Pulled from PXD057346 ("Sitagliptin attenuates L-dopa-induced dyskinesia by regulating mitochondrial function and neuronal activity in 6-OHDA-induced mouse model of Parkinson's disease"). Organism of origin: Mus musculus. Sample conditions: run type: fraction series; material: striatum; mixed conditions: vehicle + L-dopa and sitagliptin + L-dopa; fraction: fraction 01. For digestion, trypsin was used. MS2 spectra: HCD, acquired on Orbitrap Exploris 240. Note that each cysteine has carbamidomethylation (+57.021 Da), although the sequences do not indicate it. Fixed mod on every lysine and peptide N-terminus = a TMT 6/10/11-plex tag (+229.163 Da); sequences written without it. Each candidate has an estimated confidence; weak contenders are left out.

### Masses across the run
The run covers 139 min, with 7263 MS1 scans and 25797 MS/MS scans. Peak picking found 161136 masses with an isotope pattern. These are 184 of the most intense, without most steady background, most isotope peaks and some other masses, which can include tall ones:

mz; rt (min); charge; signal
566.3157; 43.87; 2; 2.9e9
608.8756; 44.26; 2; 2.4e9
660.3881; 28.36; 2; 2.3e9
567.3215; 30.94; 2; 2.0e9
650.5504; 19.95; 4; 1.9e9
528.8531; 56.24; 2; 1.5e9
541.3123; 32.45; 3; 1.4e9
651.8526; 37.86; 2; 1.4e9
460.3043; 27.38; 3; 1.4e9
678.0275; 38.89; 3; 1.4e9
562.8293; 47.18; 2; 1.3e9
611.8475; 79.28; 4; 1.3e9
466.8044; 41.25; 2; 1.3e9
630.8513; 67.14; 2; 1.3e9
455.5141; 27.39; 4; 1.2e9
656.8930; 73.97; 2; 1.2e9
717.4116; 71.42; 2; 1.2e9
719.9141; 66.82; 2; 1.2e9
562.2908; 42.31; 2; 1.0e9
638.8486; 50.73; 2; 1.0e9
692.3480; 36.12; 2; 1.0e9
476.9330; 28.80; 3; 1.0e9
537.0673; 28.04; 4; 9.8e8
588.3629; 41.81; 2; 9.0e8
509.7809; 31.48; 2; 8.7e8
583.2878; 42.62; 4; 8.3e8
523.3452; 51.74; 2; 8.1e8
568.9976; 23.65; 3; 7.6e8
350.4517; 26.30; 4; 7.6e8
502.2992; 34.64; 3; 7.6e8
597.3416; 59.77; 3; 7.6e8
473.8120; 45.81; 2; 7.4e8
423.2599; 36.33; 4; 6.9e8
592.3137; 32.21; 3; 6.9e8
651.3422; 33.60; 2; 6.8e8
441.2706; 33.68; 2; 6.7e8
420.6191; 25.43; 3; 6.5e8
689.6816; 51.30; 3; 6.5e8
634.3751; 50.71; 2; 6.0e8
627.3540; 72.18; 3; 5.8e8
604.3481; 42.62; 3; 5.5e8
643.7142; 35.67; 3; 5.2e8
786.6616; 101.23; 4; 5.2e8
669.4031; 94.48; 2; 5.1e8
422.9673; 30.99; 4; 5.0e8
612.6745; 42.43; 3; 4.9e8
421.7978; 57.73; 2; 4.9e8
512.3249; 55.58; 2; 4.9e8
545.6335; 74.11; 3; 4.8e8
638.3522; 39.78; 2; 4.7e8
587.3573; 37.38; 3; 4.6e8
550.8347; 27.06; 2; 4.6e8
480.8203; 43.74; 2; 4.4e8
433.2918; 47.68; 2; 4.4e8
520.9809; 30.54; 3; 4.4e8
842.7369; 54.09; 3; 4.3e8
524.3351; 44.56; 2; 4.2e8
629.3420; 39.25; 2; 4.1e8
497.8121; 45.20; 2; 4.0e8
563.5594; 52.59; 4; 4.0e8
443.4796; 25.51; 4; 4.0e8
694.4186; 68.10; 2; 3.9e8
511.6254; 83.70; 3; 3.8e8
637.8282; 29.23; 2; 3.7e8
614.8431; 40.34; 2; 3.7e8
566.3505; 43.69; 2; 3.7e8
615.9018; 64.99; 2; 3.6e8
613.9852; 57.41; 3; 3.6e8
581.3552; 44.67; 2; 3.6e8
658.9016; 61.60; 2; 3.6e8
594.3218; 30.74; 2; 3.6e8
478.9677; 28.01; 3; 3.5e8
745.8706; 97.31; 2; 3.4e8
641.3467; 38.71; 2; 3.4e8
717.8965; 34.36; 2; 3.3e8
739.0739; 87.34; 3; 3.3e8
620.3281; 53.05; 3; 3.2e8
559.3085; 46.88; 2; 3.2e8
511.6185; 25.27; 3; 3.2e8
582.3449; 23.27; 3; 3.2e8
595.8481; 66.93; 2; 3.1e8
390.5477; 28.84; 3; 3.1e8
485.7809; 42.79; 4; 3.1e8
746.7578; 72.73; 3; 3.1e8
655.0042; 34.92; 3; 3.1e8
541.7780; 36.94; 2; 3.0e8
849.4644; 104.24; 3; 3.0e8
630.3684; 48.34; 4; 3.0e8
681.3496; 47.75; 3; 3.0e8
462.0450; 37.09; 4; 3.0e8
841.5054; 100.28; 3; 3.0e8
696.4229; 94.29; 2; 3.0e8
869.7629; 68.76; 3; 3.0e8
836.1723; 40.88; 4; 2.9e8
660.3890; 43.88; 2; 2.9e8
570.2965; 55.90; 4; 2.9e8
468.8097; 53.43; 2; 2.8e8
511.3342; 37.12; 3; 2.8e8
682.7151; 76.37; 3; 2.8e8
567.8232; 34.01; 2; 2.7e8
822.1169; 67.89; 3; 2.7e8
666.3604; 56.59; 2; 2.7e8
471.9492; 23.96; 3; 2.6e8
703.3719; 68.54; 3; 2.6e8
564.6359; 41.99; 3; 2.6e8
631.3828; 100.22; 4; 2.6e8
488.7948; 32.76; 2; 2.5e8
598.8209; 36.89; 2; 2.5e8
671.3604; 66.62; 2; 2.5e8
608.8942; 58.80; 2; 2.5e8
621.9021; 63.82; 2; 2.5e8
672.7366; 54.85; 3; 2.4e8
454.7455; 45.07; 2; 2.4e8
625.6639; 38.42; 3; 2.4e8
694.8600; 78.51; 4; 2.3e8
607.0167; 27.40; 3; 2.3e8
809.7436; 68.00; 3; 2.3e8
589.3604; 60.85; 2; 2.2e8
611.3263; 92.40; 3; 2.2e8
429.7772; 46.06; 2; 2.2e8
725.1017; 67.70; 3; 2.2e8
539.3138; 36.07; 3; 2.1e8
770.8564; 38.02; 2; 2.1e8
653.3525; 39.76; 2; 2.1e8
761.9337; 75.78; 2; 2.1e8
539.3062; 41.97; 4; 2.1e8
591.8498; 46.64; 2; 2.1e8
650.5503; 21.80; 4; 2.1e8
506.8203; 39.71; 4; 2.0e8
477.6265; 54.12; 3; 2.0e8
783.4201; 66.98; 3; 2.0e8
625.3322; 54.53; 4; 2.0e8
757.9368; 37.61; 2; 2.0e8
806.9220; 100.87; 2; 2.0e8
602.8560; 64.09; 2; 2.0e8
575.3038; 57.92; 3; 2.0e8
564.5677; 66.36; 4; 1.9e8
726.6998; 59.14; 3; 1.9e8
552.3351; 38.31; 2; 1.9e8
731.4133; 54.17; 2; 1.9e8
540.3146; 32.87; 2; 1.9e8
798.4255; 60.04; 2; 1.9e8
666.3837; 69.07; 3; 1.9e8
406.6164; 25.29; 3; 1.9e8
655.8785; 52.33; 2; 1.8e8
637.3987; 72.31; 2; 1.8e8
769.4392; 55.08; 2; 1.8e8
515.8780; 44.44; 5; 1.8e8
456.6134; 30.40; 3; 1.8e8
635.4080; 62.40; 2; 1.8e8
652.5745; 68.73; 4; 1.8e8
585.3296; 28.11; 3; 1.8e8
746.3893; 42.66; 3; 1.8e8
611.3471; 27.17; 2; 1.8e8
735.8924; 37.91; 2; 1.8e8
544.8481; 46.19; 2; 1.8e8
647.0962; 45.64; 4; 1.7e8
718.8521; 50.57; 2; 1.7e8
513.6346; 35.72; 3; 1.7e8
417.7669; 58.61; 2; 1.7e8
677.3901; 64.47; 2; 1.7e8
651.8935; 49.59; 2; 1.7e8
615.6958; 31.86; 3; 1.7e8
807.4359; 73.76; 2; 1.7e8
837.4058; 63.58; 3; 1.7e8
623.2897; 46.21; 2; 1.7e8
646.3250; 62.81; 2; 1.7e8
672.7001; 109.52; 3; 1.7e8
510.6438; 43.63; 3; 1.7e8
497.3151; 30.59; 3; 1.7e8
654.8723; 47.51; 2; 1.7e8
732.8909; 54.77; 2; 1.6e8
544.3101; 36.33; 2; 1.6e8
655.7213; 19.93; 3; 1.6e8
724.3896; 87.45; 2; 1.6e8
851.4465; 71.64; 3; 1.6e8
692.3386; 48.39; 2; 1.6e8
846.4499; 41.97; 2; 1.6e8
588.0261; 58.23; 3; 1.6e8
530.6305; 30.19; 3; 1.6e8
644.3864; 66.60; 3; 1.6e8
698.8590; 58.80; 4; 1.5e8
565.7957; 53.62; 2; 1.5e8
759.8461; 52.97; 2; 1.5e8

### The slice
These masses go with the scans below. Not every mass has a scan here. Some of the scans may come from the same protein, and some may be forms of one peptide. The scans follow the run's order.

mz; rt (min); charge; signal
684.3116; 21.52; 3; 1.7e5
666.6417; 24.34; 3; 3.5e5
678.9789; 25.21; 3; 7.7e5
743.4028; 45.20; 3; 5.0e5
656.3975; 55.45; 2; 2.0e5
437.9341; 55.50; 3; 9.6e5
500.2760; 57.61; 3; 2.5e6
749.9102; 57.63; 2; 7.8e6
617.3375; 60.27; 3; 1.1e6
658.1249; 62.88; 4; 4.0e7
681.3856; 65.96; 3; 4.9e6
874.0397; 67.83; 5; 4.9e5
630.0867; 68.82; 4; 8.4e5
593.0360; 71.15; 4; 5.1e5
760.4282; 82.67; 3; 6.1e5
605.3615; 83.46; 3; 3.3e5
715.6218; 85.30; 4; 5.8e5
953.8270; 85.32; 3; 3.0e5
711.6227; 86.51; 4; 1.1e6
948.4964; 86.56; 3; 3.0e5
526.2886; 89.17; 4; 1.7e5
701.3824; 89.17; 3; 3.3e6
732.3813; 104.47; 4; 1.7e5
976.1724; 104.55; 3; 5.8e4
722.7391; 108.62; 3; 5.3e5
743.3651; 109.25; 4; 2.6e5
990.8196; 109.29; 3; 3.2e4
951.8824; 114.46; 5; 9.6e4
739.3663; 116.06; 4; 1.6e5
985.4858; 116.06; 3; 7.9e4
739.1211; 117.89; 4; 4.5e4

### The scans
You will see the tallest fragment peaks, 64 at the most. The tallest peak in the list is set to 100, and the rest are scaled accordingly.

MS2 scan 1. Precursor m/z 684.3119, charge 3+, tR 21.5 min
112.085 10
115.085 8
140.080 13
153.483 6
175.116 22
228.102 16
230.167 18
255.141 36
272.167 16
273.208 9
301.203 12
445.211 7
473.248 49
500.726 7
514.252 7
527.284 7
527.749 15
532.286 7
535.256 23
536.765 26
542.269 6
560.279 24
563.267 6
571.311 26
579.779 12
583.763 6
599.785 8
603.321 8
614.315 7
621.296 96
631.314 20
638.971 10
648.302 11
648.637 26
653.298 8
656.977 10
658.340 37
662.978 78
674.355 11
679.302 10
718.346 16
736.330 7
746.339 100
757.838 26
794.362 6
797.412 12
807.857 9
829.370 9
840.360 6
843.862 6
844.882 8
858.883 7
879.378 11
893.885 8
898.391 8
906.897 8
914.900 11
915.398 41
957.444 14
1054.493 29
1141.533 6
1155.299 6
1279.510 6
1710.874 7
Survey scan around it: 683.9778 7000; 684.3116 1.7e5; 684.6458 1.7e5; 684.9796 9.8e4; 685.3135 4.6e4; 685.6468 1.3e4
Matched peaks: 746.339 is b6+ | 621.296 is y11-CH4SO++ | 662.978 is precursor-CH4SO+++ | 473.248 is b3+ | 658.340 is y6+ | 255.141 is y2-NH3+ | 1054.493 is y9-NH3+ | 571.311 is y5+ | 560.279 is b4+ | 175.116 is y1+ | 631.314 is b5+ | 230.167 is whole tag | 718.346 is a6+ | 272.167 is y2+ | 527.749 is y9-NH3++ | 957.444 is y8-NH3+ | 301.203 is b1+ | 579.779 is y10++ | 797.412 is y7-NH3+ | 112.085 is R-NH3 immonium | 829.370 is b7-CH4SO+ | 273.208 is a1+ | 653.298 is y11++ | 603.321 is a5+ | 532.286 is a4+ | 1141.533 is y10-NH3+ | 542.269 is b4-H2O+
Sequences that fit: {"AGDSADM[Oxidation]SPCRSPTTPR": "99%"}
Source protein: Ras-specific guanine nucleotide-releasing factor 2 (Rasgrf2, P70392)

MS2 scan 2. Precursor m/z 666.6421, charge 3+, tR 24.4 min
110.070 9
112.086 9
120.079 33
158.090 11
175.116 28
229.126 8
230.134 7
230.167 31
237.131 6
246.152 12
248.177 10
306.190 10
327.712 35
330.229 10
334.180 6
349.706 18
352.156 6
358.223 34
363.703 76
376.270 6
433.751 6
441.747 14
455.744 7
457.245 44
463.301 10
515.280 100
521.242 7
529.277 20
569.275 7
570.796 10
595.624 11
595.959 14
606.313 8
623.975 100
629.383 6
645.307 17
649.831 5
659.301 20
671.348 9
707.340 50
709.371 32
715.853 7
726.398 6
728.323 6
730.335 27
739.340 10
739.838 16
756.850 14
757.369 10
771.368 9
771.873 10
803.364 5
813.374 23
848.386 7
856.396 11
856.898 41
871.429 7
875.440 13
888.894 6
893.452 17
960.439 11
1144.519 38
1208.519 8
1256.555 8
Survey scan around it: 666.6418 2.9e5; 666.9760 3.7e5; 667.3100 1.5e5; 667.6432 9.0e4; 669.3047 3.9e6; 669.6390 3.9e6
Matched peaks: 363.703 is b4++ | 457.245 is y4-CH4SO+ | 358.223 is b1+ | 120.079 is F immonium | 709.371 is b4-NH3+ | 230.167 is whole tag | 175.116 is y1+ | 730.335 is b11-H2O++ | 529.277 is b7++ | 659.301 is y6-CH4SO+ | 645.307 is precursor-CH4SO+++ | 893.452 is b6-NH3+ | 739.838 is b11++ isotope | 246.152 is y2+ | 158.090 is y1-NH3+ | 330.229 is a1+ | 739.340 is b11++ | 306.190 is b3++ | 112.086 is R-NH3 immonium | 229.126 is y2-NH3+ | 1208.519 is y11-CH4SO+ | 455.744 is b6++ | 521.242 is y4+ | 726.398 is b4+ | 803.364 is b12++
Sequences that fit: {"QPRDPSFM[Oxidation]ASDQM[Oxidation]AR": "99%"}
Source protein: Protocadherin 17 (Pcdh17, Q5HZI5)

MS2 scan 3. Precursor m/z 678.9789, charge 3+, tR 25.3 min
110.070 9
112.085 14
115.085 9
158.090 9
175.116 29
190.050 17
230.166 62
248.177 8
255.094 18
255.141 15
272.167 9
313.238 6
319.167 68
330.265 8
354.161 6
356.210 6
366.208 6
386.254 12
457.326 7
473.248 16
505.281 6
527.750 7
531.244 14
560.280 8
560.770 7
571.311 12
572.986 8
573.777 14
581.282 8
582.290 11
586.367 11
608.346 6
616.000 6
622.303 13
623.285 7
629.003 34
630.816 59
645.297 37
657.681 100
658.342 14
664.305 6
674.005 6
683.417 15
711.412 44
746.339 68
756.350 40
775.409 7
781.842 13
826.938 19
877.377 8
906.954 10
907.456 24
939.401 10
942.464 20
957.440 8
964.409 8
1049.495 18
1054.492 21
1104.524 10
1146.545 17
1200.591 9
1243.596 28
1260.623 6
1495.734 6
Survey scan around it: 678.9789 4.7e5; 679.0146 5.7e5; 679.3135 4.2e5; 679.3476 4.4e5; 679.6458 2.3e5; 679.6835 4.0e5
Relative to scan 1, the neutral mass is about 16.00 Da lighter. Shared peaks include scan 1's b3+, b4+, b6+, y1+, y2+, y5+ and y6+. Shifted by that mass, divided by the ion's charge: scan 1's y11++ to 645.297.
Matched peaks: 746.339 is b6+ | 230.166 is whole tag | 645.297 is y11++ | 175.116 is y1+ | 1054.492 is y9-NH3+ | 473.248 is b3+ | 255.141 is y2-NH3+ | 658.342 is y6+ | 112.085 is R-NH3 immonium | 781.842 is y14++ | 571.311 is y5+ | 158.090 is y1-NH3+ | 272.167 is y2+ | 560.280 is b4+ | 964.409 is b8+ | 877.377 is b7+ | 957.440 is y8-NH3+ | 527.750 is y9-NH3++
Sequences that fit: {"AGDSADMSPCRSPTTPR": "99%"}
Source protein: Ras-specific guanine nucleotide-releasing factor 2 (Rasgrf2, P70392)

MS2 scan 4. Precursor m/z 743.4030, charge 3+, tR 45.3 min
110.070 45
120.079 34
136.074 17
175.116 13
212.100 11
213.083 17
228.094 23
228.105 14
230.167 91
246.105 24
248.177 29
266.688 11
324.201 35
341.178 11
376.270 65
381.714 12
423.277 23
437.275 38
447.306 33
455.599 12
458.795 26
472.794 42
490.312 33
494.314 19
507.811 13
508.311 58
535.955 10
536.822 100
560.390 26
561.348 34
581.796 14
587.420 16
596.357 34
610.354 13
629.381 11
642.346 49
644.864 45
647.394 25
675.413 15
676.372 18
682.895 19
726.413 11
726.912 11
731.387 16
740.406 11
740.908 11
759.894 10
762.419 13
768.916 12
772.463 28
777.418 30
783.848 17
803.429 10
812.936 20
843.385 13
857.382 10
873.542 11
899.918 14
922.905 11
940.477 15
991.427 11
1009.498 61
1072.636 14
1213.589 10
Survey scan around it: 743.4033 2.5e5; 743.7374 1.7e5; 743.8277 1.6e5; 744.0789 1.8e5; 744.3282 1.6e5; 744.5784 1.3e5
Matched peaks: 536.822 is b7++ | 230.167 is whole tag | 376.270 is y1+ | 1009.498 is y7+ | 508.311 is b6++ | 644.864 is b9++ | 472.794 is b5++ | 437.275 is b4++ | 120.079 is F immonium | 561.348 is y3+ | 490.312 is y2+ | 777.418 is y5+ | 676.372 is y4+ | 136.074 is Y immonium | 587.420 is b1+ | 940.477 is y6+ | 1072.636 is b7+ | 610.354 is b8++ | 873.542 is b4+ | 1213.589 is y9+
Sequences that fit: {"KTGQAAGFS[Dehydrated]YTDANK": "90%"}
Source protein: Cytochrome c, somatic (Cycs, P62897)

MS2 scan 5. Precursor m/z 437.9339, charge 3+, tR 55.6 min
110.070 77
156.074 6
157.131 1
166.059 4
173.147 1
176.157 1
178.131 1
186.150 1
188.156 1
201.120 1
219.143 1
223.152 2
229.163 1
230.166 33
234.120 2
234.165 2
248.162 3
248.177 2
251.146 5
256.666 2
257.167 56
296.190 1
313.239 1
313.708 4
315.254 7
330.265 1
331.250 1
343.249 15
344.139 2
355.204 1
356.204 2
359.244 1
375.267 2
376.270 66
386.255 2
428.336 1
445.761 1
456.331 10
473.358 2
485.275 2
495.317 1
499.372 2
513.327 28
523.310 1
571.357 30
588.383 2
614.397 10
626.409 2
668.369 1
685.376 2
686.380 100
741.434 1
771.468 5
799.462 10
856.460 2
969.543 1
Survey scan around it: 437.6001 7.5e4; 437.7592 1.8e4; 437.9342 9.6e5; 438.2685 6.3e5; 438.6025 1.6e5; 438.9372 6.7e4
Matched peaks: 686.380 is b4+ | 110.070 is H immonium | 376.270 is y1+ | 257.167 is y2++ | 230.166 is whole tag | 571.357 is b3+ | 513.327 is y2+ | 343.249 is b1+ | 456.331 is b2+ | 799.462 is b5+ | 315.254 is a1+ | 771.468 is a5+ | 251.146 is int. LH | 313.708 is y3++ | 344.139 is int. LDD | 485.275 is y6++ | 223.152 is int. LH-CO | 626.409 is y3+ | 856.460 is y5+ | 495.317 is y2-H2O+ | 359.244 is y1-NH3+ | 969.543 is y6+ | 741.434 is y4+ | 668.369 is b4-H2O+ | 428.336 is a2+
Sequences that fit: {"ILDDLHK": "99%"}
Source protein: SANT and BTB domain regulator of class switch recombination (Sanbr, Q68FF0)

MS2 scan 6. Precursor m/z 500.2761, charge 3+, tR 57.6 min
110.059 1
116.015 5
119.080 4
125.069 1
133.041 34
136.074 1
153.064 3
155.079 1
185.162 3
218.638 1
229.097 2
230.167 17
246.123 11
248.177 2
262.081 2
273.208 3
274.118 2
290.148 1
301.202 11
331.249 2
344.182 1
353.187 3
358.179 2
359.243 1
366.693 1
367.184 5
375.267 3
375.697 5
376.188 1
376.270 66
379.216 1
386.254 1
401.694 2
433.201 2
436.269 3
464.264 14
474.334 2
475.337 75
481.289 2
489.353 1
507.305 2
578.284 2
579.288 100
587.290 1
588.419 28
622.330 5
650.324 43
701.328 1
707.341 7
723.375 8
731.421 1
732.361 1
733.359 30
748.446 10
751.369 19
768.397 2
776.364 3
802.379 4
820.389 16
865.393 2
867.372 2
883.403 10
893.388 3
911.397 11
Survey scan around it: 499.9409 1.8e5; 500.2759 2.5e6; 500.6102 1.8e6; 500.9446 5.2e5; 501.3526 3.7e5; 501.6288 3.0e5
Matched peaks: 579.288 is b3+ | 475.337 is y2+ | 376.270 is y1+ | 650.324 is b4+ | 133.041 is C(cam) immonium | 733.359 is b5-H2O+ | 588.419 is y3+ | 751.369 is b5+ | 230.167 is whole tag | 464.264 is b2+ | 911.397 is b6+ | 246.123 is int. CL-CO | 301.202 is b1+ | 883.403 is a6+ | 748.446 is y4+ | 723.375 is a5+ | 622.330 is a4+ | 893.388 is b6-H2O+ | 273.208 is a1+ | 436.269 is a2+ | 274.118 is int. CL | 262.081 is int. TC | 136.074 is Y immonium | 359.243 is y1-NH3+ | 731.421 is y4-NH3+
Sequences that fit: {"AYDATCLVK": "99%"}
Source protein: S-formylglutathione hydrolase (Esd, Q9R0P3)

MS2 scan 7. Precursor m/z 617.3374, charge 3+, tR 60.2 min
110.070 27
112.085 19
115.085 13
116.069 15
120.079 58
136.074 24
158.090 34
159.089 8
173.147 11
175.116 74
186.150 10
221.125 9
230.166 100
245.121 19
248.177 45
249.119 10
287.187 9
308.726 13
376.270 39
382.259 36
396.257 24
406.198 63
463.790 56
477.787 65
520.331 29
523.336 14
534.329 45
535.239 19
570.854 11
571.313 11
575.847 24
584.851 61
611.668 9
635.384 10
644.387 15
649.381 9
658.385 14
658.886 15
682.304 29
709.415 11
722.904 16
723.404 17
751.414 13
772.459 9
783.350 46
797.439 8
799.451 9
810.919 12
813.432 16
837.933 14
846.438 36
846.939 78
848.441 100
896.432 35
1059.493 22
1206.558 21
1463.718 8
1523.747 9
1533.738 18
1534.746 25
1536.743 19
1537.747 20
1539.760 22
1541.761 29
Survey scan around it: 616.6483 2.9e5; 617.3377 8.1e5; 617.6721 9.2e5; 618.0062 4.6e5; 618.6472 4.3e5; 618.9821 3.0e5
Matched peaks: 230.166 is whole tag | 175.116 is y1+ | 477.787 is b4++ | 406.198 is y4+ | 584.851 is b6++ | 120.079 is F immonium | 783.350 is y7+ | 534.329 is b5++ | 896.432 is y8+ | 158.090 is y1-NH3+ | 682.304 is y6+ | 575.847 is b6-H2O++ | 396.257 is b3++ | 136.074 is Y immonium | 1059.493 is y9+ | 1206.558 is y10+ | 535.239 is y5+ | 112.085 is R-NH3 immonium | 245.121 is y2-NH3+ | 723.404 is b8++ isotope | 722.904 is b8++ | 658.886 is b7++ isotope | 658.385 is b7++ | 751.414 is b9++ | 249.119 is int. TF | 221.125 is int. TF-CO | 287.187 is b1+ | 649.381 is b7-H2O++
Sequences that fit: {"GKFYLTFEGSSR": "99%"}
Source protein: Isoform 6 of SH3-containing GRB2-like protein 3-interacting protein 1 (Sgip1, Q8VD37-6) (or a close relative)

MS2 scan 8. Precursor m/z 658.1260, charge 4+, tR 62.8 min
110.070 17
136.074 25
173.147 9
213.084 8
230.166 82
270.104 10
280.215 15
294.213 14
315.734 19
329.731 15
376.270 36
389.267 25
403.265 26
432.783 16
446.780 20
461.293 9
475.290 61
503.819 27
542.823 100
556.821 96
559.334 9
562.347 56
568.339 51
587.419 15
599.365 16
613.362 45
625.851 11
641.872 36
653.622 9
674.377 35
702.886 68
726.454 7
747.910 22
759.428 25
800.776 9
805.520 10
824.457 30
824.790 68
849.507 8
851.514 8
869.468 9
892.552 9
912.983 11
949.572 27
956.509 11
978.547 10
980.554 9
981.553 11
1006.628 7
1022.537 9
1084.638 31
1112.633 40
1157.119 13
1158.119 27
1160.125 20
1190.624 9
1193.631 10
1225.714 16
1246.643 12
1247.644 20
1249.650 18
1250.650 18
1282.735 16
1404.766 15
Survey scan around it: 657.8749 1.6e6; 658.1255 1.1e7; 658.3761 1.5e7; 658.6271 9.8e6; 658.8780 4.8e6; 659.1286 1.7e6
Matched peaks: 556.821 is b6++ | 230.166 is whole tag | 702.886 is y8++ | 475.290 is b5++ | 562.347 is y2+ | 568.339 is y5++ | 613.362 is b7++ | 1112.633 is b6+ | 641.872 is b8++ | 376.270 is y1+ | 674.377 is y7++ | 1084.638 is a6+ | 949.572 is b5+ | 503.819 is y4++ | 403.265 is b3++ | 136.074 is Y immonium | 759.428 is y9++ | 747.910 is b10++ | 446.780 is b4++ | 1282.735 is b8+ | 1225.714 is b7+ | 587.419 is b1+ | 329.731 is b2++ | 1404.766 is y8+ | 294.213 is b1++ | 625.851 is y6++ | 912.983 is y12++ | 805.520 is b3+ | 270.104 is int. GPD | 559.334 is y5-H2O++ | 869.468 is y11++ | 892.552 is b4+ | 653.622 is precursor-H2O++++ | 213.084 is int. PD | 1006.628 is y4+
Sequences that fit: {"KAFSGYLGPDESKWK": "99%"}
Source protein: S-formylglutathione hydrolase (Esd, Q9R0P3)

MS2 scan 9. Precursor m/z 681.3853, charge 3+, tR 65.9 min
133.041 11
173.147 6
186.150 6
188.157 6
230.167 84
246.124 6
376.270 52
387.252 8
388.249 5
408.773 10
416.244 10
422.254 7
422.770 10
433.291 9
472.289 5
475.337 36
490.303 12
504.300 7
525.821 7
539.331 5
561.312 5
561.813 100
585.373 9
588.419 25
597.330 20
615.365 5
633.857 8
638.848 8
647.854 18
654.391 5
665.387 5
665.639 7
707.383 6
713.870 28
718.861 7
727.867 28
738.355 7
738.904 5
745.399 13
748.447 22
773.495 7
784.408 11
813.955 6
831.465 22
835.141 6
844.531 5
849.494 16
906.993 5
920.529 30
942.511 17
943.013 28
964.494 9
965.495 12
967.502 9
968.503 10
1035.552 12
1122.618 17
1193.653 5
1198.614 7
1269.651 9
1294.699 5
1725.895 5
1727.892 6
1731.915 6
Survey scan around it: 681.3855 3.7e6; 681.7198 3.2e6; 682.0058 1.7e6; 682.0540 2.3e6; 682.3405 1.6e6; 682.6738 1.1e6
Compared with scan 6, this peptide measures about 543.33 Da heavier. Shared peaks include scan 6's y1+, y2+, y3+ and y4+. Moved by the same mass: that scan's b1+ to 844.531 (b3+ here), b3+ to 1122.618 (b5+ here), b4+ to 1193.653 (b6+ here), b5+ to 1294.699 (b7+ here).
Matched peaks: 561.813 is b5++ | 230.167 is whole tag | 376.270 is y1+ | 475.337 is y2+ | 920.529 is y6+ | 727.867 is b8++ | 588.419 is y3+ | 748.447 is y4+ | 597.330 is b6++ | 647.854 is b7++ | 1122.618 is b5+ | 849.494 is y5+ | 1035.552 is y7+ | 784.408 is b9++ | 133.041 is C(cam) immonium | 422.770 is b3++ | 416.244 is b1+ | 1269.651 is y9+ | 387.252 is b2++ | 638.848 is b7-H2O++ | 504.300 is b4++ | 718.861 is b8-H2O++ | 1198.614 is y8+ | 773.495 is b2+ | 707.383 is int. KAYD | 813.955 is y10++ | 1193.653 is b6+ | 844.531 is b3+ | 1294.699 is b7+ | 388.249 is a1+
Sequences that fit: {"WKAYDATCLVK": "99%"}
Source protein: S-formylglutathione hydrolase (Esd, Q9R0P3)

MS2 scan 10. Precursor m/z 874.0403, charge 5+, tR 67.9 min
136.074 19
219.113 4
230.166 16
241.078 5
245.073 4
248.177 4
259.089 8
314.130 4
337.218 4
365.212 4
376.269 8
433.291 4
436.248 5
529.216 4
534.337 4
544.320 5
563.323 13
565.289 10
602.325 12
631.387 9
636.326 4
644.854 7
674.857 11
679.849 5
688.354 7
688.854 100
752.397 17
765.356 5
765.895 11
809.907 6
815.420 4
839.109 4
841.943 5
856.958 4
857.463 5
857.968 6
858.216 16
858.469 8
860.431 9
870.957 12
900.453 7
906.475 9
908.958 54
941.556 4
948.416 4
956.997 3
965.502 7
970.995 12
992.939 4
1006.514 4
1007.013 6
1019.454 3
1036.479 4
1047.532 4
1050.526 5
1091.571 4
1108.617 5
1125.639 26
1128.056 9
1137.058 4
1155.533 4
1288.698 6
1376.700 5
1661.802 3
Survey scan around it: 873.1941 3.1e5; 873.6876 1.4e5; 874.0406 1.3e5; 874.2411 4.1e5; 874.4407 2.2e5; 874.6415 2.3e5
Matched peaks: 688.854 is b9++ | 908.958 is y14++ | 1125.639 is y8+ | 136.074 is Y immonium | 752.397 is y11++ | 230.166 is whole tag | 563.323 is y8++ | 970.995 is b15++ | 870.957 is b13++ | 602.325 is b4+ | 765.895 is b11++ | 565.289 is int. PGPLAE | 860.431 is y13++ | 906.475 is b14++ | 1128.056 is b19-H2O++ | 965.502 is y15++ | 644.854 is y9++ | 900.453 is y14-NH3++ | 1007.013 is b16++ isotope | 1288.698 is y9+ | 809.907 is y12++ | 679.849 is b9-H2O++ | 436.248 is int. PGPLA | 1108.617 is y8-NH3+ | 1376.700 is b9+ | 941.556 is y6+ | 314.130 is int. PTD | 1137.058 is b19++ | 529.216 is int. PTDSQ | 948.416 is b7+ | 1006.514 is b16++ | 365.212 is int. PGPL | 1019.454 is b8+
Sequences that fit: {"GSLDGCEAKPGPLAEASSSYLPTDSQYPSPSKQPR with an M+1 precursor": "99%"}
Source protein: Protocadherin 17 (Pcdh17, Q5HZI5)

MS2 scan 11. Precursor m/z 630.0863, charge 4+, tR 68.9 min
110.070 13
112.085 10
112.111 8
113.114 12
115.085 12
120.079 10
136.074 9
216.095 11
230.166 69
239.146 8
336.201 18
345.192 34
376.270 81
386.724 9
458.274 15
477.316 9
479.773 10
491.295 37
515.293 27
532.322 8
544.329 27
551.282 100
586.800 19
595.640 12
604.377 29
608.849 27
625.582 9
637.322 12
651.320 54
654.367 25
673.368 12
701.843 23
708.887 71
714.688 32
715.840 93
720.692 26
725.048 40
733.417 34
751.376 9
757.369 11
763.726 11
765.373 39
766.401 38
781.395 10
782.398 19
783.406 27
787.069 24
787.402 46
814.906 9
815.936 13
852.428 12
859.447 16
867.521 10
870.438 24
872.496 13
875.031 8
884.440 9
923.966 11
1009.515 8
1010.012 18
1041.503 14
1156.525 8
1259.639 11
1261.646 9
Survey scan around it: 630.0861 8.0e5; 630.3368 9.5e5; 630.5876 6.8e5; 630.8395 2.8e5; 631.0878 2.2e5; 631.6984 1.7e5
Matched peaks: 551.282 is b8++ | 715.840 is b11++ | 376.270 is y1+ | 708.887 is y10++ | 230.166 is whole tag | 651.320 is b10++ | 725.048 is y17+++ | 765.373 is b12++ | 766.401 is y11++ | 491.295 is y2+ | 345.192 is b1+ | 733.417 is y4+ | 714.688 is b17+++ | 604.377 is y3+ | 608.849 is y8++ | 544.329 is y7++ | 783.406 is b5-NH3+ | 515.293 is b3+ | 654.367 is b4-NH3+ | 870.438 is b6-NH3+ | 586.800 is b9++ | 336.201 is b4++ | 859.447 is y13++ | 458.274 is b2+ | 872.496 is y5-NH3+ | 815.936 is y12++ | 673.368 is y9++ | 595.640 is b14+++ | 923.966 is y14++ | 112.085 is R-NH3 immonium | 814.906 is b13++ | 625.582 is precursor-H2O++++ | 884.440 is b14-NH3++
Sequences that fit: {"DLGRESVDAEEVVREIDK": "99%"}
Source protein: Protocadherin 17 (Pcdh17, Q5HZI5)

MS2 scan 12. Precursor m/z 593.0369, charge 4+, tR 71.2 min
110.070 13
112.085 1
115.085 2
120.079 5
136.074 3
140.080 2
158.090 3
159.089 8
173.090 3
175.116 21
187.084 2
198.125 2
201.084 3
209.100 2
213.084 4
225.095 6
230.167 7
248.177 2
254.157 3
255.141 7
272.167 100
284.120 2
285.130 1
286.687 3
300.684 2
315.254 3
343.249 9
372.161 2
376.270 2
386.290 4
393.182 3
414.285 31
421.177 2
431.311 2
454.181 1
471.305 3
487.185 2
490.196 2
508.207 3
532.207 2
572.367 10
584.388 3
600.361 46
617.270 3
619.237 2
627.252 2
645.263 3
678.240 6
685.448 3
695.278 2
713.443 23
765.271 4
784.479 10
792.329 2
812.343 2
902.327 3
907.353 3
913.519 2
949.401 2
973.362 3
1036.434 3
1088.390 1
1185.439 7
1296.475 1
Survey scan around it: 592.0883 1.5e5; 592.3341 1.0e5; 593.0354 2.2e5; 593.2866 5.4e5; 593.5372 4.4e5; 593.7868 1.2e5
Matched peaks: 272.167 is y2+ | 600.361 is b3+ | 414.285 is b2+ | 713.443 is b4+ | 175.116 is y1+ | 110.070 is H immonium | 572.367 is a3+ | 784.479 is b5+ | 343.249 is b1+ | 159.089 is W immonium | 255.141 is y2-NH3+ | 230.167 is whole tag | 225.095 is int. HS | 120.079 is F immonium | 213.084 is int. PD | 386.290 is a2+ | 254.157 is y2-H2O+ | 685.448 is a4+ | 136.074 is Y immonium | 1036.434 is y8+ | 173.090 is int. AE-CO | 315.254 is a1+ | 508.207 is int. PDAHS | 645.263 is int. PDAHSH | 201.084 is int. AE | 158.090 is y1-NH3+ | 913.519 is b6+ | 949.401 is y7+ | 284.120 is int. PDA | 421.177 is int. PDAH | 812.343 is y6+ | 487.185 is int. SHFD | 209.100 is int. AH | 372.161 is int. SHF | 112.085 is R-NH3 immonium | 285.130 is int. HF
Sequences that fit: {"LAWLAEPDAHSHFDYDPR": "99%"}
Source protein: Isoform 2 of Voltage-gated potassium channel KCNC1 (Kcnc1, P15388-3) (or a close relative)

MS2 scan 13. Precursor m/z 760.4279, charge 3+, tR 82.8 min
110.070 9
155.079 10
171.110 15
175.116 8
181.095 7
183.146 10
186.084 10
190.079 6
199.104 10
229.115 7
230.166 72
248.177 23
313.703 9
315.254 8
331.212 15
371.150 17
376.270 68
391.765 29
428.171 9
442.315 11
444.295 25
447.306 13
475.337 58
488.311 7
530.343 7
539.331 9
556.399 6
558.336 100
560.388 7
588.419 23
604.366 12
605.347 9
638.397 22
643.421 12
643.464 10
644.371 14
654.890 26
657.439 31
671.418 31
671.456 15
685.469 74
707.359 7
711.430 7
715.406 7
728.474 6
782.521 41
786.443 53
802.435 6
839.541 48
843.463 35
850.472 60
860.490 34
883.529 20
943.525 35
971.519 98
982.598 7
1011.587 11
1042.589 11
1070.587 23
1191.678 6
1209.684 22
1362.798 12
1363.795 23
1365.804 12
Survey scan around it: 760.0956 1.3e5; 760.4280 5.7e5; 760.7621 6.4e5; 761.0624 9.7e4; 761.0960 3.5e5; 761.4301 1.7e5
Matched peaks: 558.336 is b3+ | 971.519 is b7+ | 685.469 is y4+ | 230.166 is whole tag | 376.270 is y1+ | 475.337 is y2+ | 786.443 is b5+ | 839.541 is y6+ | 782.521 is y5+ | 843.463 is b6+ | 943.525 is a7+ | 671.418 is b4+ | 391.765 is y5++ | 444.295 is b2+ | 1070.587 is b8+ | 588.419 is y3+ | 1209.684 is y10+ | 371.150 is int. PTGD | 171.110 is int. PT-CO | 331.212 is b1+ | 643.421 is a4+ | 1011.587 is y8+ | 1042.589 is a8+ | 155.079 is int. GP | 186.084 is int. GQ | 199.104 is int. PT | 605.347 is y10++ | 428.171 is int. PTGDG | 181.095 is int. PT-H2O | 530.343 is a3+ | 229.115 is int. IN[Deamidated] | 1191.678 is y10-H2O+
Sequences that fit: {"TLNIN[Deamidated]GQVPTGDGPPLVK": "99%"}
Source protein: Protein 4.1 (Epb41, P48193)

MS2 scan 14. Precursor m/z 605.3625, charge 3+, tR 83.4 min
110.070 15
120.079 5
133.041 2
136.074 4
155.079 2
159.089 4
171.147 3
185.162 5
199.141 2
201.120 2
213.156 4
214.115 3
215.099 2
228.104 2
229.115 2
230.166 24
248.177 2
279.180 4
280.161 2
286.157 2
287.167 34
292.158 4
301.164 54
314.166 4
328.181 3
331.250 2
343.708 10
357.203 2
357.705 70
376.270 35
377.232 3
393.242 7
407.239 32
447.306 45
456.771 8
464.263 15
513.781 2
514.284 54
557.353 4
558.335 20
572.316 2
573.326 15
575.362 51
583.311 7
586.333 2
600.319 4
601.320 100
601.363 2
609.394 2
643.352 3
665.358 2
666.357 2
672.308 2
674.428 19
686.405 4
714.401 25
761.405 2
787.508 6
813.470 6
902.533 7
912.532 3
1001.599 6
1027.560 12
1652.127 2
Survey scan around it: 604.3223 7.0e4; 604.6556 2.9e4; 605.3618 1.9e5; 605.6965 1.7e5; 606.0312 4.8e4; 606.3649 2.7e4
Matched peaks: 601.320 is b3+ | 357.705 is b4++ | 301.164 is b3++ | 514.284 is b7++ | 575.362 is y3+ | 447.306 is y2+ | 376.270 is y1+ | 407.239 is b5++ | 714.401 is b4+ | 230.166 is whole tag | 558.335 is y3-NH3+ | 674.428 is y4+ | 464.263 is b2+ | 110.070 is H immonium | 573.326 is a3+ | 1027.560 is b7+ | 456.771 is b6++ | 902.533 is y6+ | 583.311 is b3-H2O+ | 1001.599 is y7+ | 787.508 is y5+ | 813.470 is b5+ | 120.079 is F immonium | 185.162 is int. LV-CO | 213.156 is int. LV | 292.158 is b3-H2O++ | 557.353 is y3-H2O+ | 314.166 is int. VVD | 686.405 is a4+ | 377.232 is b1+ | 171.147 is int. VV-CO | 912.532 is b6+ | 328.181 is int. VDL | 201.120 is int. DL-CO | 229.115 is int. DL | 215.099 is int. VD | 199.141 is int. VV
Sequences that fit: {"FSHLVVDLVQAK": "99%"}
Source protein: Semaphorin-5B (Sema5b, Q60519)

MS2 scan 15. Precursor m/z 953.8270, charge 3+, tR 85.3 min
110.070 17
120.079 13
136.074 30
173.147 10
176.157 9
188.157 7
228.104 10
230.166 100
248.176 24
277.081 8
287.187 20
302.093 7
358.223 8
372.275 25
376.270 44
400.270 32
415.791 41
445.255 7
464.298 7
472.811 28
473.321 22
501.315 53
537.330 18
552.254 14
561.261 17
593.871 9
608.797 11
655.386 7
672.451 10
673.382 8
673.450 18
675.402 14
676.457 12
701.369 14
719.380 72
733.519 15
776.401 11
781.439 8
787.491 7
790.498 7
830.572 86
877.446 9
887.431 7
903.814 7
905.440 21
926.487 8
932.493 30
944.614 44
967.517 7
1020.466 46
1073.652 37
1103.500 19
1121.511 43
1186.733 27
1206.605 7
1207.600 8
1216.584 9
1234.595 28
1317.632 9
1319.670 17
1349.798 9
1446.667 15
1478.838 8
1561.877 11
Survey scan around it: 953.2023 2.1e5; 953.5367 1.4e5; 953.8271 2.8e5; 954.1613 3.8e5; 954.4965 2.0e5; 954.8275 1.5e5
Matched peaks: 230.166 is whole tag | 830.572 is y3+ | 719.380 is b4+ | 501.315 is b3+ | 1020.466 is b7+ | 944.614 is y4+ | 376.270 is y1+ | 1121.511 is b8+ | 415.791 is y3++ | 1073.652 is y5+ | 400.270 is b2+ | 932.493 is precursor-CH4SO+++ | 136.074 is Y immonium | 472.811 is y4++ | 1234.595 is b9+ | 1186.733 is y6+ | 372.275 is a2+ | 473.321 is a3+ | 905.440 is b6+ | 287.187 is b1+ | 1103.500 is b8-H2O+ | 537.330 is y5++ | 733.519 is y2+ | 1446.667 is b11-CH4SO+ | 701.369 is b4-H2O+ | 675.402 is y7++ | 1561.877 is y9-CH4SO+ | 776.401 is b5+ | 1216.584 is b9-H2O+ | 1317.632 is b10-CH4SO+ | 877.446 is a6+ | 593.871 is y6++ | 1349.798 is y7+ | 1478.838 is y8+ | 1207.600 is a9+ isotope | 277.081 is int. M[Oxidation]E | 464.298 is y4-NH3++ | 1206.605 is a9+ | 302.093 is int. GED | 887.431 is b6-H2O+
Sequences that fit: {"GITW[Dioxidation]GEDTLM[Oxidation]EYLENPKK": "90%"}
Source protein: Cytochrome c, somatic (Cycs, P62897)

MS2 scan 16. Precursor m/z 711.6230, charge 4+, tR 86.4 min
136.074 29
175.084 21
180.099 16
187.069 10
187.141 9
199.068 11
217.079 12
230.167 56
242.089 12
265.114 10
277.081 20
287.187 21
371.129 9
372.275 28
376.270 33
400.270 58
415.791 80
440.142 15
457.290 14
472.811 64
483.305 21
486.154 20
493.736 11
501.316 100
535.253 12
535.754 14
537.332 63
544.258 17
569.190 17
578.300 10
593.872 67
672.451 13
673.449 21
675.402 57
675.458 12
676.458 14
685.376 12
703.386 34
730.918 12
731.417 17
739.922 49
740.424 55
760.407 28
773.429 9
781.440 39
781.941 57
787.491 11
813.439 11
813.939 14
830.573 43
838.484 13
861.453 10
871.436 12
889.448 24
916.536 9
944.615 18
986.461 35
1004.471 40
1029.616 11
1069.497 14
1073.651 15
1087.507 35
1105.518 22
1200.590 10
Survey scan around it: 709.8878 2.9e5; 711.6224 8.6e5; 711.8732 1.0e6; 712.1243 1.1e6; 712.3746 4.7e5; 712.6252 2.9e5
Compared with scan 15, this peptide measures about 16.00 Da lighter. Recurring here: that scan's y3+, y3++, y4+, y4++, y5+, y5++, y6++ and y7++. Moved by the same mass: scan 15's b4+ to 703.386, b5+ to 760.407, b6+ to 889.448, b7+ to 1004.471, b8+ to 1105.518.
Matched peaks: 501.316 is b3+ | 415.791 is y3++ | 593.872 is y6++ | 472.811 is y4++ | 537.332 is y5++ | 400.270 is b2+ | 675.402 is y7++ | 781.941 is y9-CH4SO++ isotope | 230.167 is whole tag | 740.424 is y8++ isotope | 739.922 is y8++ | 830.573 is y3+ | 1004.471 is b7+ | 781.440 is y9-CH4SO++ | 1087.507 is b8-H2O+ | 986.461 is b7-H2O+ | 703.386 is b4+ | 376.270 is y1+ | 136.074 is Y immonium | 760.407 is b5+ | 372.275 is a2+ | 889.448 is b6+ | 1105.518 is b8+ | 287.187 is b1+ | 483.305 is b3-H2O+ | 277.081 is int. M[Oxidation]E | 944.615 is y4+ | 731.417 is y8-H2O++ isotope | 440.142 is int. M[Oxidation]EY | 1073.651 is y5+ | 813.939 is y9++ isotope | 730.918 is y8-H2O++ | 871.436 is b6-H2O+ | 217.079 is int. DT | 685.376 is b4-H2O+ | 813.439 is y9++ | 199.068 is int. DT-H2O | 1200.590 is b9-H2O+ | 861.453 is a6+ | 187.069 is int. GE
Sequences that fit: {"GITW[Oxidation]GEDTLM[Oxidation]EYLENPKK": "90%"}
Source protein: Cytochrome c, somatic (Cycs, P62897)

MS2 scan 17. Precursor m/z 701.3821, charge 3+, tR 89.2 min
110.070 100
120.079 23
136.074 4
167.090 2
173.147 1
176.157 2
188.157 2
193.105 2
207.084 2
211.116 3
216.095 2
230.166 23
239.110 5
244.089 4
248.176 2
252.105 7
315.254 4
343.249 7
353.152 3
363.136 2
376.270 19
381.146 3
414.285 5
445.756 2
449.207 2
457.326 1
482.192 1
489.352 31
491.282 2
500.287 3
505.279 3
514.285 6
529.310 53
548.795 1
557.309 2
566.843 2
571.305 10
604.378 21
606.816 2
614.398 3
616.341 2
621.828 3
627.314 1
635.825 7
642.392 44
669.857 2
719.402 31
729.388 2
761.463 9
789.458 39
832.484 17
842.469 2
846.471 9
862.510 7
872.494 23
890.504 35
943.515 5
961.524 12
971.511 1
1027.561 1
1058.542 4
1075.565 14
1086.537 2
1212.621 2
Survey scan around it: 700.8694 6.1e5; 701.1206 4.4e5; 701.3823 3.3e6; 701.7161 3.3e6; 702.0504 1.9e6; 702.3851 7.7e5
Matched peaks: 110.070 is H immonium | 529.310 is b3+ | 642.392 is b4+ | 789.458 is b5+ | 890.504 is b6+ | 719.402 is y4+ | 489.352 is y2+ | 230.166 is whole tag | 120.079 is F immonium | 872.494 is b6-H2O+ | 604.378 is y3+ | 376.270 is y1+ | 832.484 is y5+ | 1075.565 is y7+ | 961.524 is y6+ | 571.305 is b8++ | 761.463 is a5+ | 252.105 is int. HN | 343.249 is b1+ | 862.510 is a6+ | 635.825 is b9++ | 514.285 is b7++ | 414.285 is b2+ | 239.110 is int. TH | 943.515 is y6-H2O+ | 315.254 is a1+ | 1058.542 is y7-NH3+ | 244.089 is int. NE | 353.152 is int. THN | 211.116 is int. TH-CO | 614.398 is a4+ | 381.146 is int. HNE | 505.279 is b7-H2O++ | 1212.621 is y8+ | 363.136 is int. HNE-H2O | 606.816 is y8++ | 216.095 is int. NE-CO | 1027.561 is b7+ | 627.314 is b9-NH3++ | 482.192 is int. THNE
Sequences that fit: {"IADLFTHNEIDDLK": "99%"}
Source protein: SANT and BTB domain regulator of class switch recombination (Sanbr, Q68FF0)

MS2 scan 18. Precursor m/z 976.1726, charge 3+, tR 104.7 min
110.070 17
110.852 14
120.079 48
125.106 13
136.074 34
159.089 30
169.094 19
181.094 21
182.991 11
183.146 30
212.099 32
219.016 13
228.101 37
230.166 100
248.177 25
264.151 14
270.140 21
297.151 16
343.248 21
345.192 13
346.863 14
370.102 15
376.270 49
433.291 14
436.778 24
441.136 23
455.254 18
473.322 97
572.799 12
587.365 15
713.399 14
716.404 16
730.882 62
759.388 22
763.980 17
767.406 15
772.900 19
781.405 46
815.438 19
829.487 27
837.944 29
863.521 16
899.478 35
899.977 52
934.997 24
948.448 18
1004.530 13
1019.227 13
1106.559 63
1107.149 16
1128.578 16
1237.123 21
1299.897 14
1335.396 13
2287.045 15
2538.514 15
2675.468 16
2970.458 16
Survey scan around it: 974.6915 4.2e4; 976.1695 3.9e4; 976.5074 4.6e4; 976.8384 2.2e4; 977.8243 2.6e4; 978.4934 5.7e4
Matched peaks: 230.166 is whole tag | 473.322 is y2+ | 730.882 is b9++ | 376.270 is y1+ | 781.405 is b10++ | 136.074 is Y immonium | 159.089 is W immonium | 837.944 is b11++ | 829.487 is y5+ | 436.778 is b4++ | 716.404 is y4+ | 587.365 is y3+ | 345.192 is b1+
Sequences that fit: {"N[Deamidated]KGITWGEDTLMEYLENPK": "99%"}
Source protein: Cytochrome c, somatic (Cycs, P62897)

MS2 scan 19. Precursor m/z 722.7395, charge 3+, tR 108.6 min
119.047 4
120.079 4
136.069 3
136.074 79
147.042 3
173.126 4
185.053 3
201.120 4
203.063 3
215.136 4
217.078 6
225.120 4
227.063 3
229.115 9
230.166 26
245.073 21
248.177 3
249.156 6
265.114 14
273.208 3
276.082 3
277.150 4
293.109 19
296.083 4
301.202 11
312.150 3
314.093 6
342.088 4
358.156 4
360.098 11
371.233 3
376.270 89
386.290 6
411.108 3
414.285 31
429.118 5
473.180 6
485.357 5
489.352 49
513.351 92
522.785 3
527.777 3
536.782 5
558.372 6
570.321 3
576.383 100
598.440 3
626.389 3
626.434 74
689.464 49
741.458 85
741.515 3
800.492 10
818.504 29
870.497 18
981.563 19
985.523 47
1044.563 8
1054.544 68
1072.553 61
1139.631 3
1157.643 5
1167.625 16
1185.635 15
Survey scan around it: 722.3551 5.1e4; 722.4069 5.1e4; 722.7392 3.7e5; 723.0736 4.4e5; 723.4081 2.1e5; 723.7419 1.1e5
Matched peaks: 576.383 is y3+ | 513.351 is b3+ | 376.270 is y1+ | 741.458 is b5+ | 136.074 is Y immonium | 626.434 is b4+ | 1054.544 is b8-H2O+ | 1072.553 is b8+ | 489.352 is y2+ | 689.464 is y4+ | 985.523 is b7+ | 414.285 is b2+ | 818.504 is y5+ | 230.166 is whole tag | 245.073 is int. DE | 293.109 is int. YE | 981.563 is y6+ | 870.497 is b6+ | 1167.625 is b9-H2O+ | 1185.635 is b9+ | 265.114 is int. YE-CO | 360.098 is int. DED | 301.202 is b1+ | 800.492 is y5-H2O+ | 229.115 is int. ID | 1044.563 is a8+ | 249.156 is int. LY-CO | 386.290 is a2+ | 558.372 is y3-H2O+ | 473.180 is int. IDED | 217.078 is int. DE-CO | 1157.643 is a9+ | 485.357 is a3+ | 201.120 is int. SL | 342.088 is int. DED-H2O | 173.126 is int. SL-CO | 277.150 is int. LY | 358.156 is int. IDE | 203.063 is int. DS | 185.053 is int. DS-H2O | 227.063 is int. DE-H2O | 598.440 is a4+ | 273.208 is a1+
Sequences that fit: {"ALVIDEDSLYELSLK": "99%"}
Source protein: Ras-specific guanine nucleotide-releasing factor 2 (Rasgrf2, P70392)

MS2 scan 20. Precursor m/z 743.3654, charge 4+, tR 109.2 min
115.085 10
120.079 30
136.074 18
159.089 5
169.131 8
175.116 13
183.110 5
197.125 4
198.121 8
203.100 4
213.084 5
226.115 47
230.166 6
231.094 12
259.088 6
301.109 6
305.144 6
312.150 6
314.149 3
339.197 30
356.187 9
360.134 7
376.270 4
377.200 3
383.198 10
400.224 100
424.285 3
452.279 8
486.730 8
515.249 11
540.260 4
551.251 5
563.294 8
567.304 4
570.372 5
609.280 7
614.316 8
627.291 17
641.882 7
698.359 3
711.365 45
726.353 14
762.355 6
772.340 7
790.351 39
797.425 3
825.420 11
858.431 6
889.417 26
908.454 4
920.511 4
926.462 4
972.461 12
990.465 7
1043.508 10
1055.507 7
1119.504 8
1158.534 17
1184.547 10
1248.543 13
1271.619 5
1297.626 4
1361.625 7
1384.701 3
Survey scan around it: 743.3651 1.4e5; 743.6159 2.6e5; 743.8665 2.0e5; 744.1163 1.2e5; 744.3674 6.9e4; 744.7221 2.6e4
Matched peaks: 400.224 is y3+ | 226.115 is int. PQ | 711.365 is y6+ | 790.351 is b4+ | 339.197 is int. LPQ | 120.079 is F immonium | 889.417 is b5+ | 136.074 is Y immonium | 1158.534 is y10+ | 627.291 is b3+ | 726.353 is b4-CH4SO+ | 1248.543 is b8+ | 175.116 is y1+ | 972.461 is b6-H2O+ | 231.094 is int. TE | 825.420 is b5-CH4SO+ | 515.249 is y4+ | 1043.508 is y9+ | 383.198 is y3-NH3+ | 1184.547 is b8-CH4SO+ | 356.187 is y6++ | 1119.504 is b7+ | 452.279 is int. LPQL | 614.316 is y5+ | 198.121 is int. PQ-CO | 169.131 is int. PV-CO | 563.294 is b3-CH4SO+ | 1055.507 is b7-CH4SO+ | 990.465 is b6+ | 360.134 is int. TEE | 1361.625 is b9+ | 609.280 is b3-H2O+ | 772.340 is b4-H2O+ | 312.150 is int. PVD | 230.166 is whole tag | 301.109 is int. N[Deamidated]AN | 858.431 is y7+ | 762.355 is a4+ | 259.088 is int. EE | 1271.619 is y11+ | 213.084 is int. DP | 197.125 is int. PV | 203.100 is int. TE-CO | 1297.626 is y22++ | 926.462 is y16++ | 567.304 is int. PQLIN[Deamidated] | 540.260 is b2+ | 1384.701 is y12+ | 377.200 is b1+
Sequences that fit: {"M[Oxidation]YSYVTEELPQLIN[Deamidated]ANFPVDPQR": "98%"}
Source protein: S-formylglutathione hydrolase (Esd, Q9R0P3)

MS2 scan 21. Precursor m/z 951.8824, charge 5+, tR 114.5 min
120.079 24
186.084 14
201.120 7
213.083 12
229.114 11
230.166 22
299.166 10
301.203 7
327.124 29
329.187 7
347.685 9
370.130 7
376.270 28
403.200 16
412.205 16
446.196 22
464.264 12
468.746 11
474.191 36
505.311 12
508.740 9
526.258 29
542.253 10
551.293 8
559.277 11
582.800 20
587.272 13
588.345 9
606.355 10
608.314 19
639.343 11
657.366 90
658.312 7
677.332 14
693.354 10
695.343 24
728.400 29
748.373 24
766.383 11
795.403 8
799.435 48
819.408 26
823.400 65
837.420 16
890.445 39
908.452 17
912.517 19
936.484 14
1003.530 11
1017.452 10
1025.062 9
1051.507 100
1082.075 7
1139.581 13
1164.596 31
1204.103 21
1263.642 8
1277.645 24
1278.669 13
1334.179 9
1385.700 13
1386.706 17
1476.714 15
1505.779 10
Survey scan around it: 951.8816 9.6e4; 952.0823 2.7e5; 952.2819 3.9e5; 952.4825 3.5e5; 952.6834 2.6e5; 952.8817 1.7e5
Matched peaks: none
Sequences that fit: none found

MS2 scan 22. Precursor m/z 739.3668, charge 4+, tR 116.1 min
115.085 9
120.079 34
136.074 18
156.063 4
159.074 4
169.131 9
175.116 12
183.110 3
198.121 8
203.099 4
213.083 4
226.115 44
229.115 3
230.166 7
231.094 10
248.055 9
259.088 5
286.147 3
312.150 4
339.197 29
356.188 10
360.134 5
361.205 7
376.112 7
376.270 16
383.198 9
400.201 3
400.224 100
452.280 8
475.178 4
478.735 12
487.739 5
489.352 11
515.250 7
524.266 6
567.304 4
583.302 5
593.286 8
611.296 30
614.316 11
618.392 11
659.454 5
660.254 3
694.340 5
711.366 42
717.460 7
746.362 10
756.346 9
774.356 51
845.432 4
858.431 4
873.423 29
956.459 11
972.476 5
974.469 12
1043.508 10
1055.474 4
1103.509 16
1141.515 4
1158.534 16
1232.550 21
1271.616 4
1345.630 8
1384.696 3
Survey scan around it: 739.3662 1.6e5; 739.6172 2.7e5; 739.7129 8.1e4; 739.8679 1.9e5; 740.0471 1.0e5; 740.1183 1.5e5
Against scan 20, this peptide measures about 15.99 Da lighter. The peaks in common include scan 20's y5+, y6+, y6++, y7+, y9+, y10+, y11+ and y12+. Moved by the same mass: scan 20's b1+ to 361.205, b2+ to 524.266, b3+ to 611.296, b4+ to 774.356, b5+ to 873.423.
Matched peaks: 400.224 is y3+ | 774.356 is b4+ | 226.115 is int. PQ | 711.366 is y6+ | 120.079 is F immonium | 611.296 is b3+ | 873.423 is b5+ | 339.197 is int. LPQ | 1232.550 is b8+ | 136.074 is Y immonium | 1158.534 is y10+ | 1103.509 is b7+ | 974.469 is b6+ | 175.116 is y1+ | 956.459 is b6-H2O+ | 614.316 is y5+ | 356.188 is y6++ | 1043.508 is y9+ | 746.362 is a4+ | 231.094 is int. TE | 383.198 is y3-NH3+ | 756.346 is b4-H2O+ | 198.121 is int. PQ-CO | 1345.630 is b9+ | 593.286 is b3-H2O+ | 452.280 is int. LPQL | 515.250 is y4+ | 230.166 is whole tag | 361.205 is b1+ | 524.266 is b2+ | 360.134 is int. TEE | 694.340 is y6-NH3+ | 583.302 is a3+ | 259.088 is int. EE | 972.476 is y8+ | 845.432 is a5+ | 312.150 is int. PVD | 1141.515 is y10-NH3+ | 858.431 is y7+ | 213.083 is int. DP | 567.304 is int. PQLIN[Deamidated] | 1271.616 is y11+ | 203.099 is int. TE-CO | 286.147 is y2-NH3+ | 1384.696 is y12+ | 229.115 is int. IN[Deamidated]
Sequences that fit: {"MYSYVTEELPQLIN[Deamidated]ANFPVDPQR": "95%"}
Source protein: S-formylglutathione hydrolase (Esd, Q9R0P3)

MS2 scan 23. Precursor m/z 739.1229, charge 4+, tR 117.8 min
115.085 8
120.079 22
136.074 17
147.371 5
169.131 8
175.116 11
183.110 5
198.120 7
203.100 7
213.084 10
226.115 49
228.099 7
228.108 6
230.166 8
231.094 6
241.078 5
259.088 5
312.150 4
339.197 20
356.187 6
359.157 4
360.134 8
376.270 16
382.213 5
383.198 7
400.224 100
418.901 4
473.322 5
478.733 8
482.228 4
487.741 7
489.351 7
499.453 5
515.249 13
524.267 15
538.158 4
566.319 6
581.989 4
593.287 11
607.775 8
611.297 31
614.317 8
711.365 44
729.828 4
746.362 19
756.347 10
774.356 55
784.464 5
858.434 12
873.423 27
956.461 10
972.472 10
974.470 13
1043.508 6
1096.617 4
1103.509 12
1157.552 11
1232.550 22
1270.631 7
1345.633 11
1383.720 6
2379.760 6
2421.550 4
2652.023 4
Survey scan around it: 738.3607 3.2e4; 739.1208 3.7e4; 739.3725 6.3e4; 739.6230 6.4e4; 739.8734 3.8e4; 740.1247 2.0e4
Relative to scan 22, the neutral mass is about 0.98 Da lighter. Recurring here: that scan's y3+, y4+, y5+, y6+, y6++, y7+, y8+ and y9+. Moved by the same mass: that scan's y10+ to 1157.552, y11+ to 1270.631, y12+ to 1383.720.
Matched peaks: 400.224 is y3+ | 774.356 is b4+ | 226.115 is int. PQ | 711.365 is y6+ | 611.297 is b3+ | 873.423 is b5+ | 120.079 is F immonium | 1232.550 is b8+ | 339.197 is int. LPQ | 746.362 is a4+ | 136.074 is Y immonium | 524.267 is b2+ | 974.470 is b6+ | 515.249 is y4+ | 1103.509 is b7+ | 858.434 is y7+ | 175.116 is y1+ | 1157.552 is y10+ | 593.287 is b3-H2O+ | 1345.633 is b9+ | 972.472 is y8+ | 756.347 is b4-H2O+ | 956.461 is b6-H2O+ | 213.084 is int. DP | 230.166 is whole tag | 614.317 is y5+ | 360.134 is int. TEE | 383.198 is y3-NH3+ | 203.100 is int. TE-CO | 198.120 is int. PQ-CO | 1270.631 is y11+ | 356.187 is y6++ | 1383.720 is y12+ | 231.094 is int. TE | 566.319 is int. PQLIN | 1043.508 is y9+ | 241.078 is int. EE-H2O | 259.088 is int. EE | 382.213 is y3-H2O+ | 312.150 is int. PVD
Sequences that fit: {"MYSYVTEELPQLINANFPVDPQR": "99%"}
Source protein: S-formylglutathione hydrolase (Esd, Q9R0P3)

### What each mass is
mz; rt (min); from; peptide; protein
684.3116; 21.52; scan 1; AGDSADM[Oxidation]SPCRSPTTPR; Rasgrf2
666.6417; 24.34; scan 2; QPRDPSFM[Oxidation]ASDQM[Oxidation]AR; Pcdh17
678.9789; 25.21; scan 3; AGDSADMSPCRSPTTPR; Rasgrf2
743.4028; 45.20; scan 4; KTGQAAGFS[Dehydrated]YTDANK; Cycs
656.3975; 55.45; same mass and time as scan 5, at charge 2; ILDDLHK; Sanbr
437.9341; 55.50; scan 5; ILDDLHK; Sanbr
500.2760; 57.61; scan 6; AYDATCLVK; Esd
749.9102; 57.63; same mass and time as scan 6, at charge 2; AYDATCLVK; Esd
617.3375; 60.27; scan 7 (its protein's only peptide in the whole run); GKFYLTFEGSSR; Sgip1 (or a close relative) (rests on one peptide)
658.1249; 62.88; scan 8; KAFSGYLGPDESKWK; Esd
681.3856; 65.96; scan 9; WKAYDATCLVK; Esd
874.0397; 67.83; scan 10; GSLDGCEAKPGPLAEASSSYLPTDSQYPSPSKQPR with an M+1 precursor; Pcdh17
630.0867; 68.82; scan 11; DLGRESVDAEEVVREIDK; Pcdh17
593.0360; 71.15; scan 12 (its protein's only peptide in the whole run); LAWLAEPDAHSHFDYDPR; Kcnc1 (or a close relative) (rests on one peptide)
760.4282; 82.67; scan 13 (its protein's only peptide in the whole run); TLNIN[Deamidated]GQVPTGDGPPLVK; Epb41 (rests on one peptide)
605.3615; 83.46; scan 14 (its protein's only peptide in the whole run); FSHLVVDLVQAK; Sema5b (rests on one peptide)
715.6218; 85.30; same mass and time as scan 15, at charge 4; GITW[Dioxidation]GEDTLM[Oxidation]EYLENPKK; Cycs
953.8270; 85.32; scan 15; GITW[Dioxidation]GEDTLM[Oxidation]EYLENPKK; Cycs
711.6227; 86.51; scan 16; GITW[Oxidation]GEDTLM[Oxidation]EYLENPKK; Cycs
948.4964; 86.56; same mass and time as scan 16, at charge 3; GITW[Oxidation]GEDTLM[Oxidation]EYLENPKK; Cycs
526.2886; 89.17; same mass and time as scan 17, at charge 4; IADLFTHNEIDDLK; Sanbr
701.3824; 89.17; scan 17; IADLFTHNEIDDLK; Sanbr
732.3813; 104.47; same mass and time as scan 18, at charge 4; N[Deamidated]KGITWGEDTLMEYLENPK; Cycs
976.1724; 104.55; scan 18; N[Deamidated]KGITWGEDTLMEYLENPK; Cycs
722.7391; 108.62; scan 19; ALVIDEDSLYELSLK; Rasgrf2
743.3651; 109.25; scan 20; M[Oxidation]YSYVTEELPQLIN[Deamidated]ANFPVDPQR; Esd
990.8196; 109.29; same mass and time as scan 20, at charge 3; M[Oxidation]YSYVTEELPQLIN[Deamidated]ANFPVDPQR; Esd
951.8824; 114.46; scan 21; unassigned; -
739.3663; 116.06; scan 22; MYSYVTEELPQLIN[Deamidated]ANFPVDPQR; Esd
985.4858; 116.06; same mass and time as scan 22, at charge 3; MYSYVTEELPQLIN[Deamidated]ANFPVDPQR; Esd
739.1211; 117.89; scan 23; MYSYVTEELPQLINANFPVDPQR; Esd

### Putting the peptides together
- Scans 1, 3 and 19: 2 peptides of Ras-specific guanine nucleotide-releasing factor 2 (Rasgrf2, P70392). These scans cover residues 794-810 and 1168-1182 of its 1189 residues.
- Scans 2, 10 and 11: 3 peptides of Protocadherin 17 (Pcdh17, Q5HZI5). These scans cover residues 1050-1096 and 1125-1142 of its 1157 residues.
- Scans 4, 15, 16 and 18: 3 peptides of Cytochrome c, somatic (Cycs, P62897). These scans cover residues 40-74 of its 105 residues.
- Scans 5 and 17: 2 peptides of SANT and BTB domain regulator of class switch recombination (Sanbr, Q68FF0). These scans cover residues 276-289 and 483-489 of its 718 residues.
- Scans 6, 8, 9, 20, 22 and 23: 4 peptides of S-formylglutathione hydrolase (Esd, Q9R0P3). These scans cover residues 120-142 and 186-209 of its 282 residues.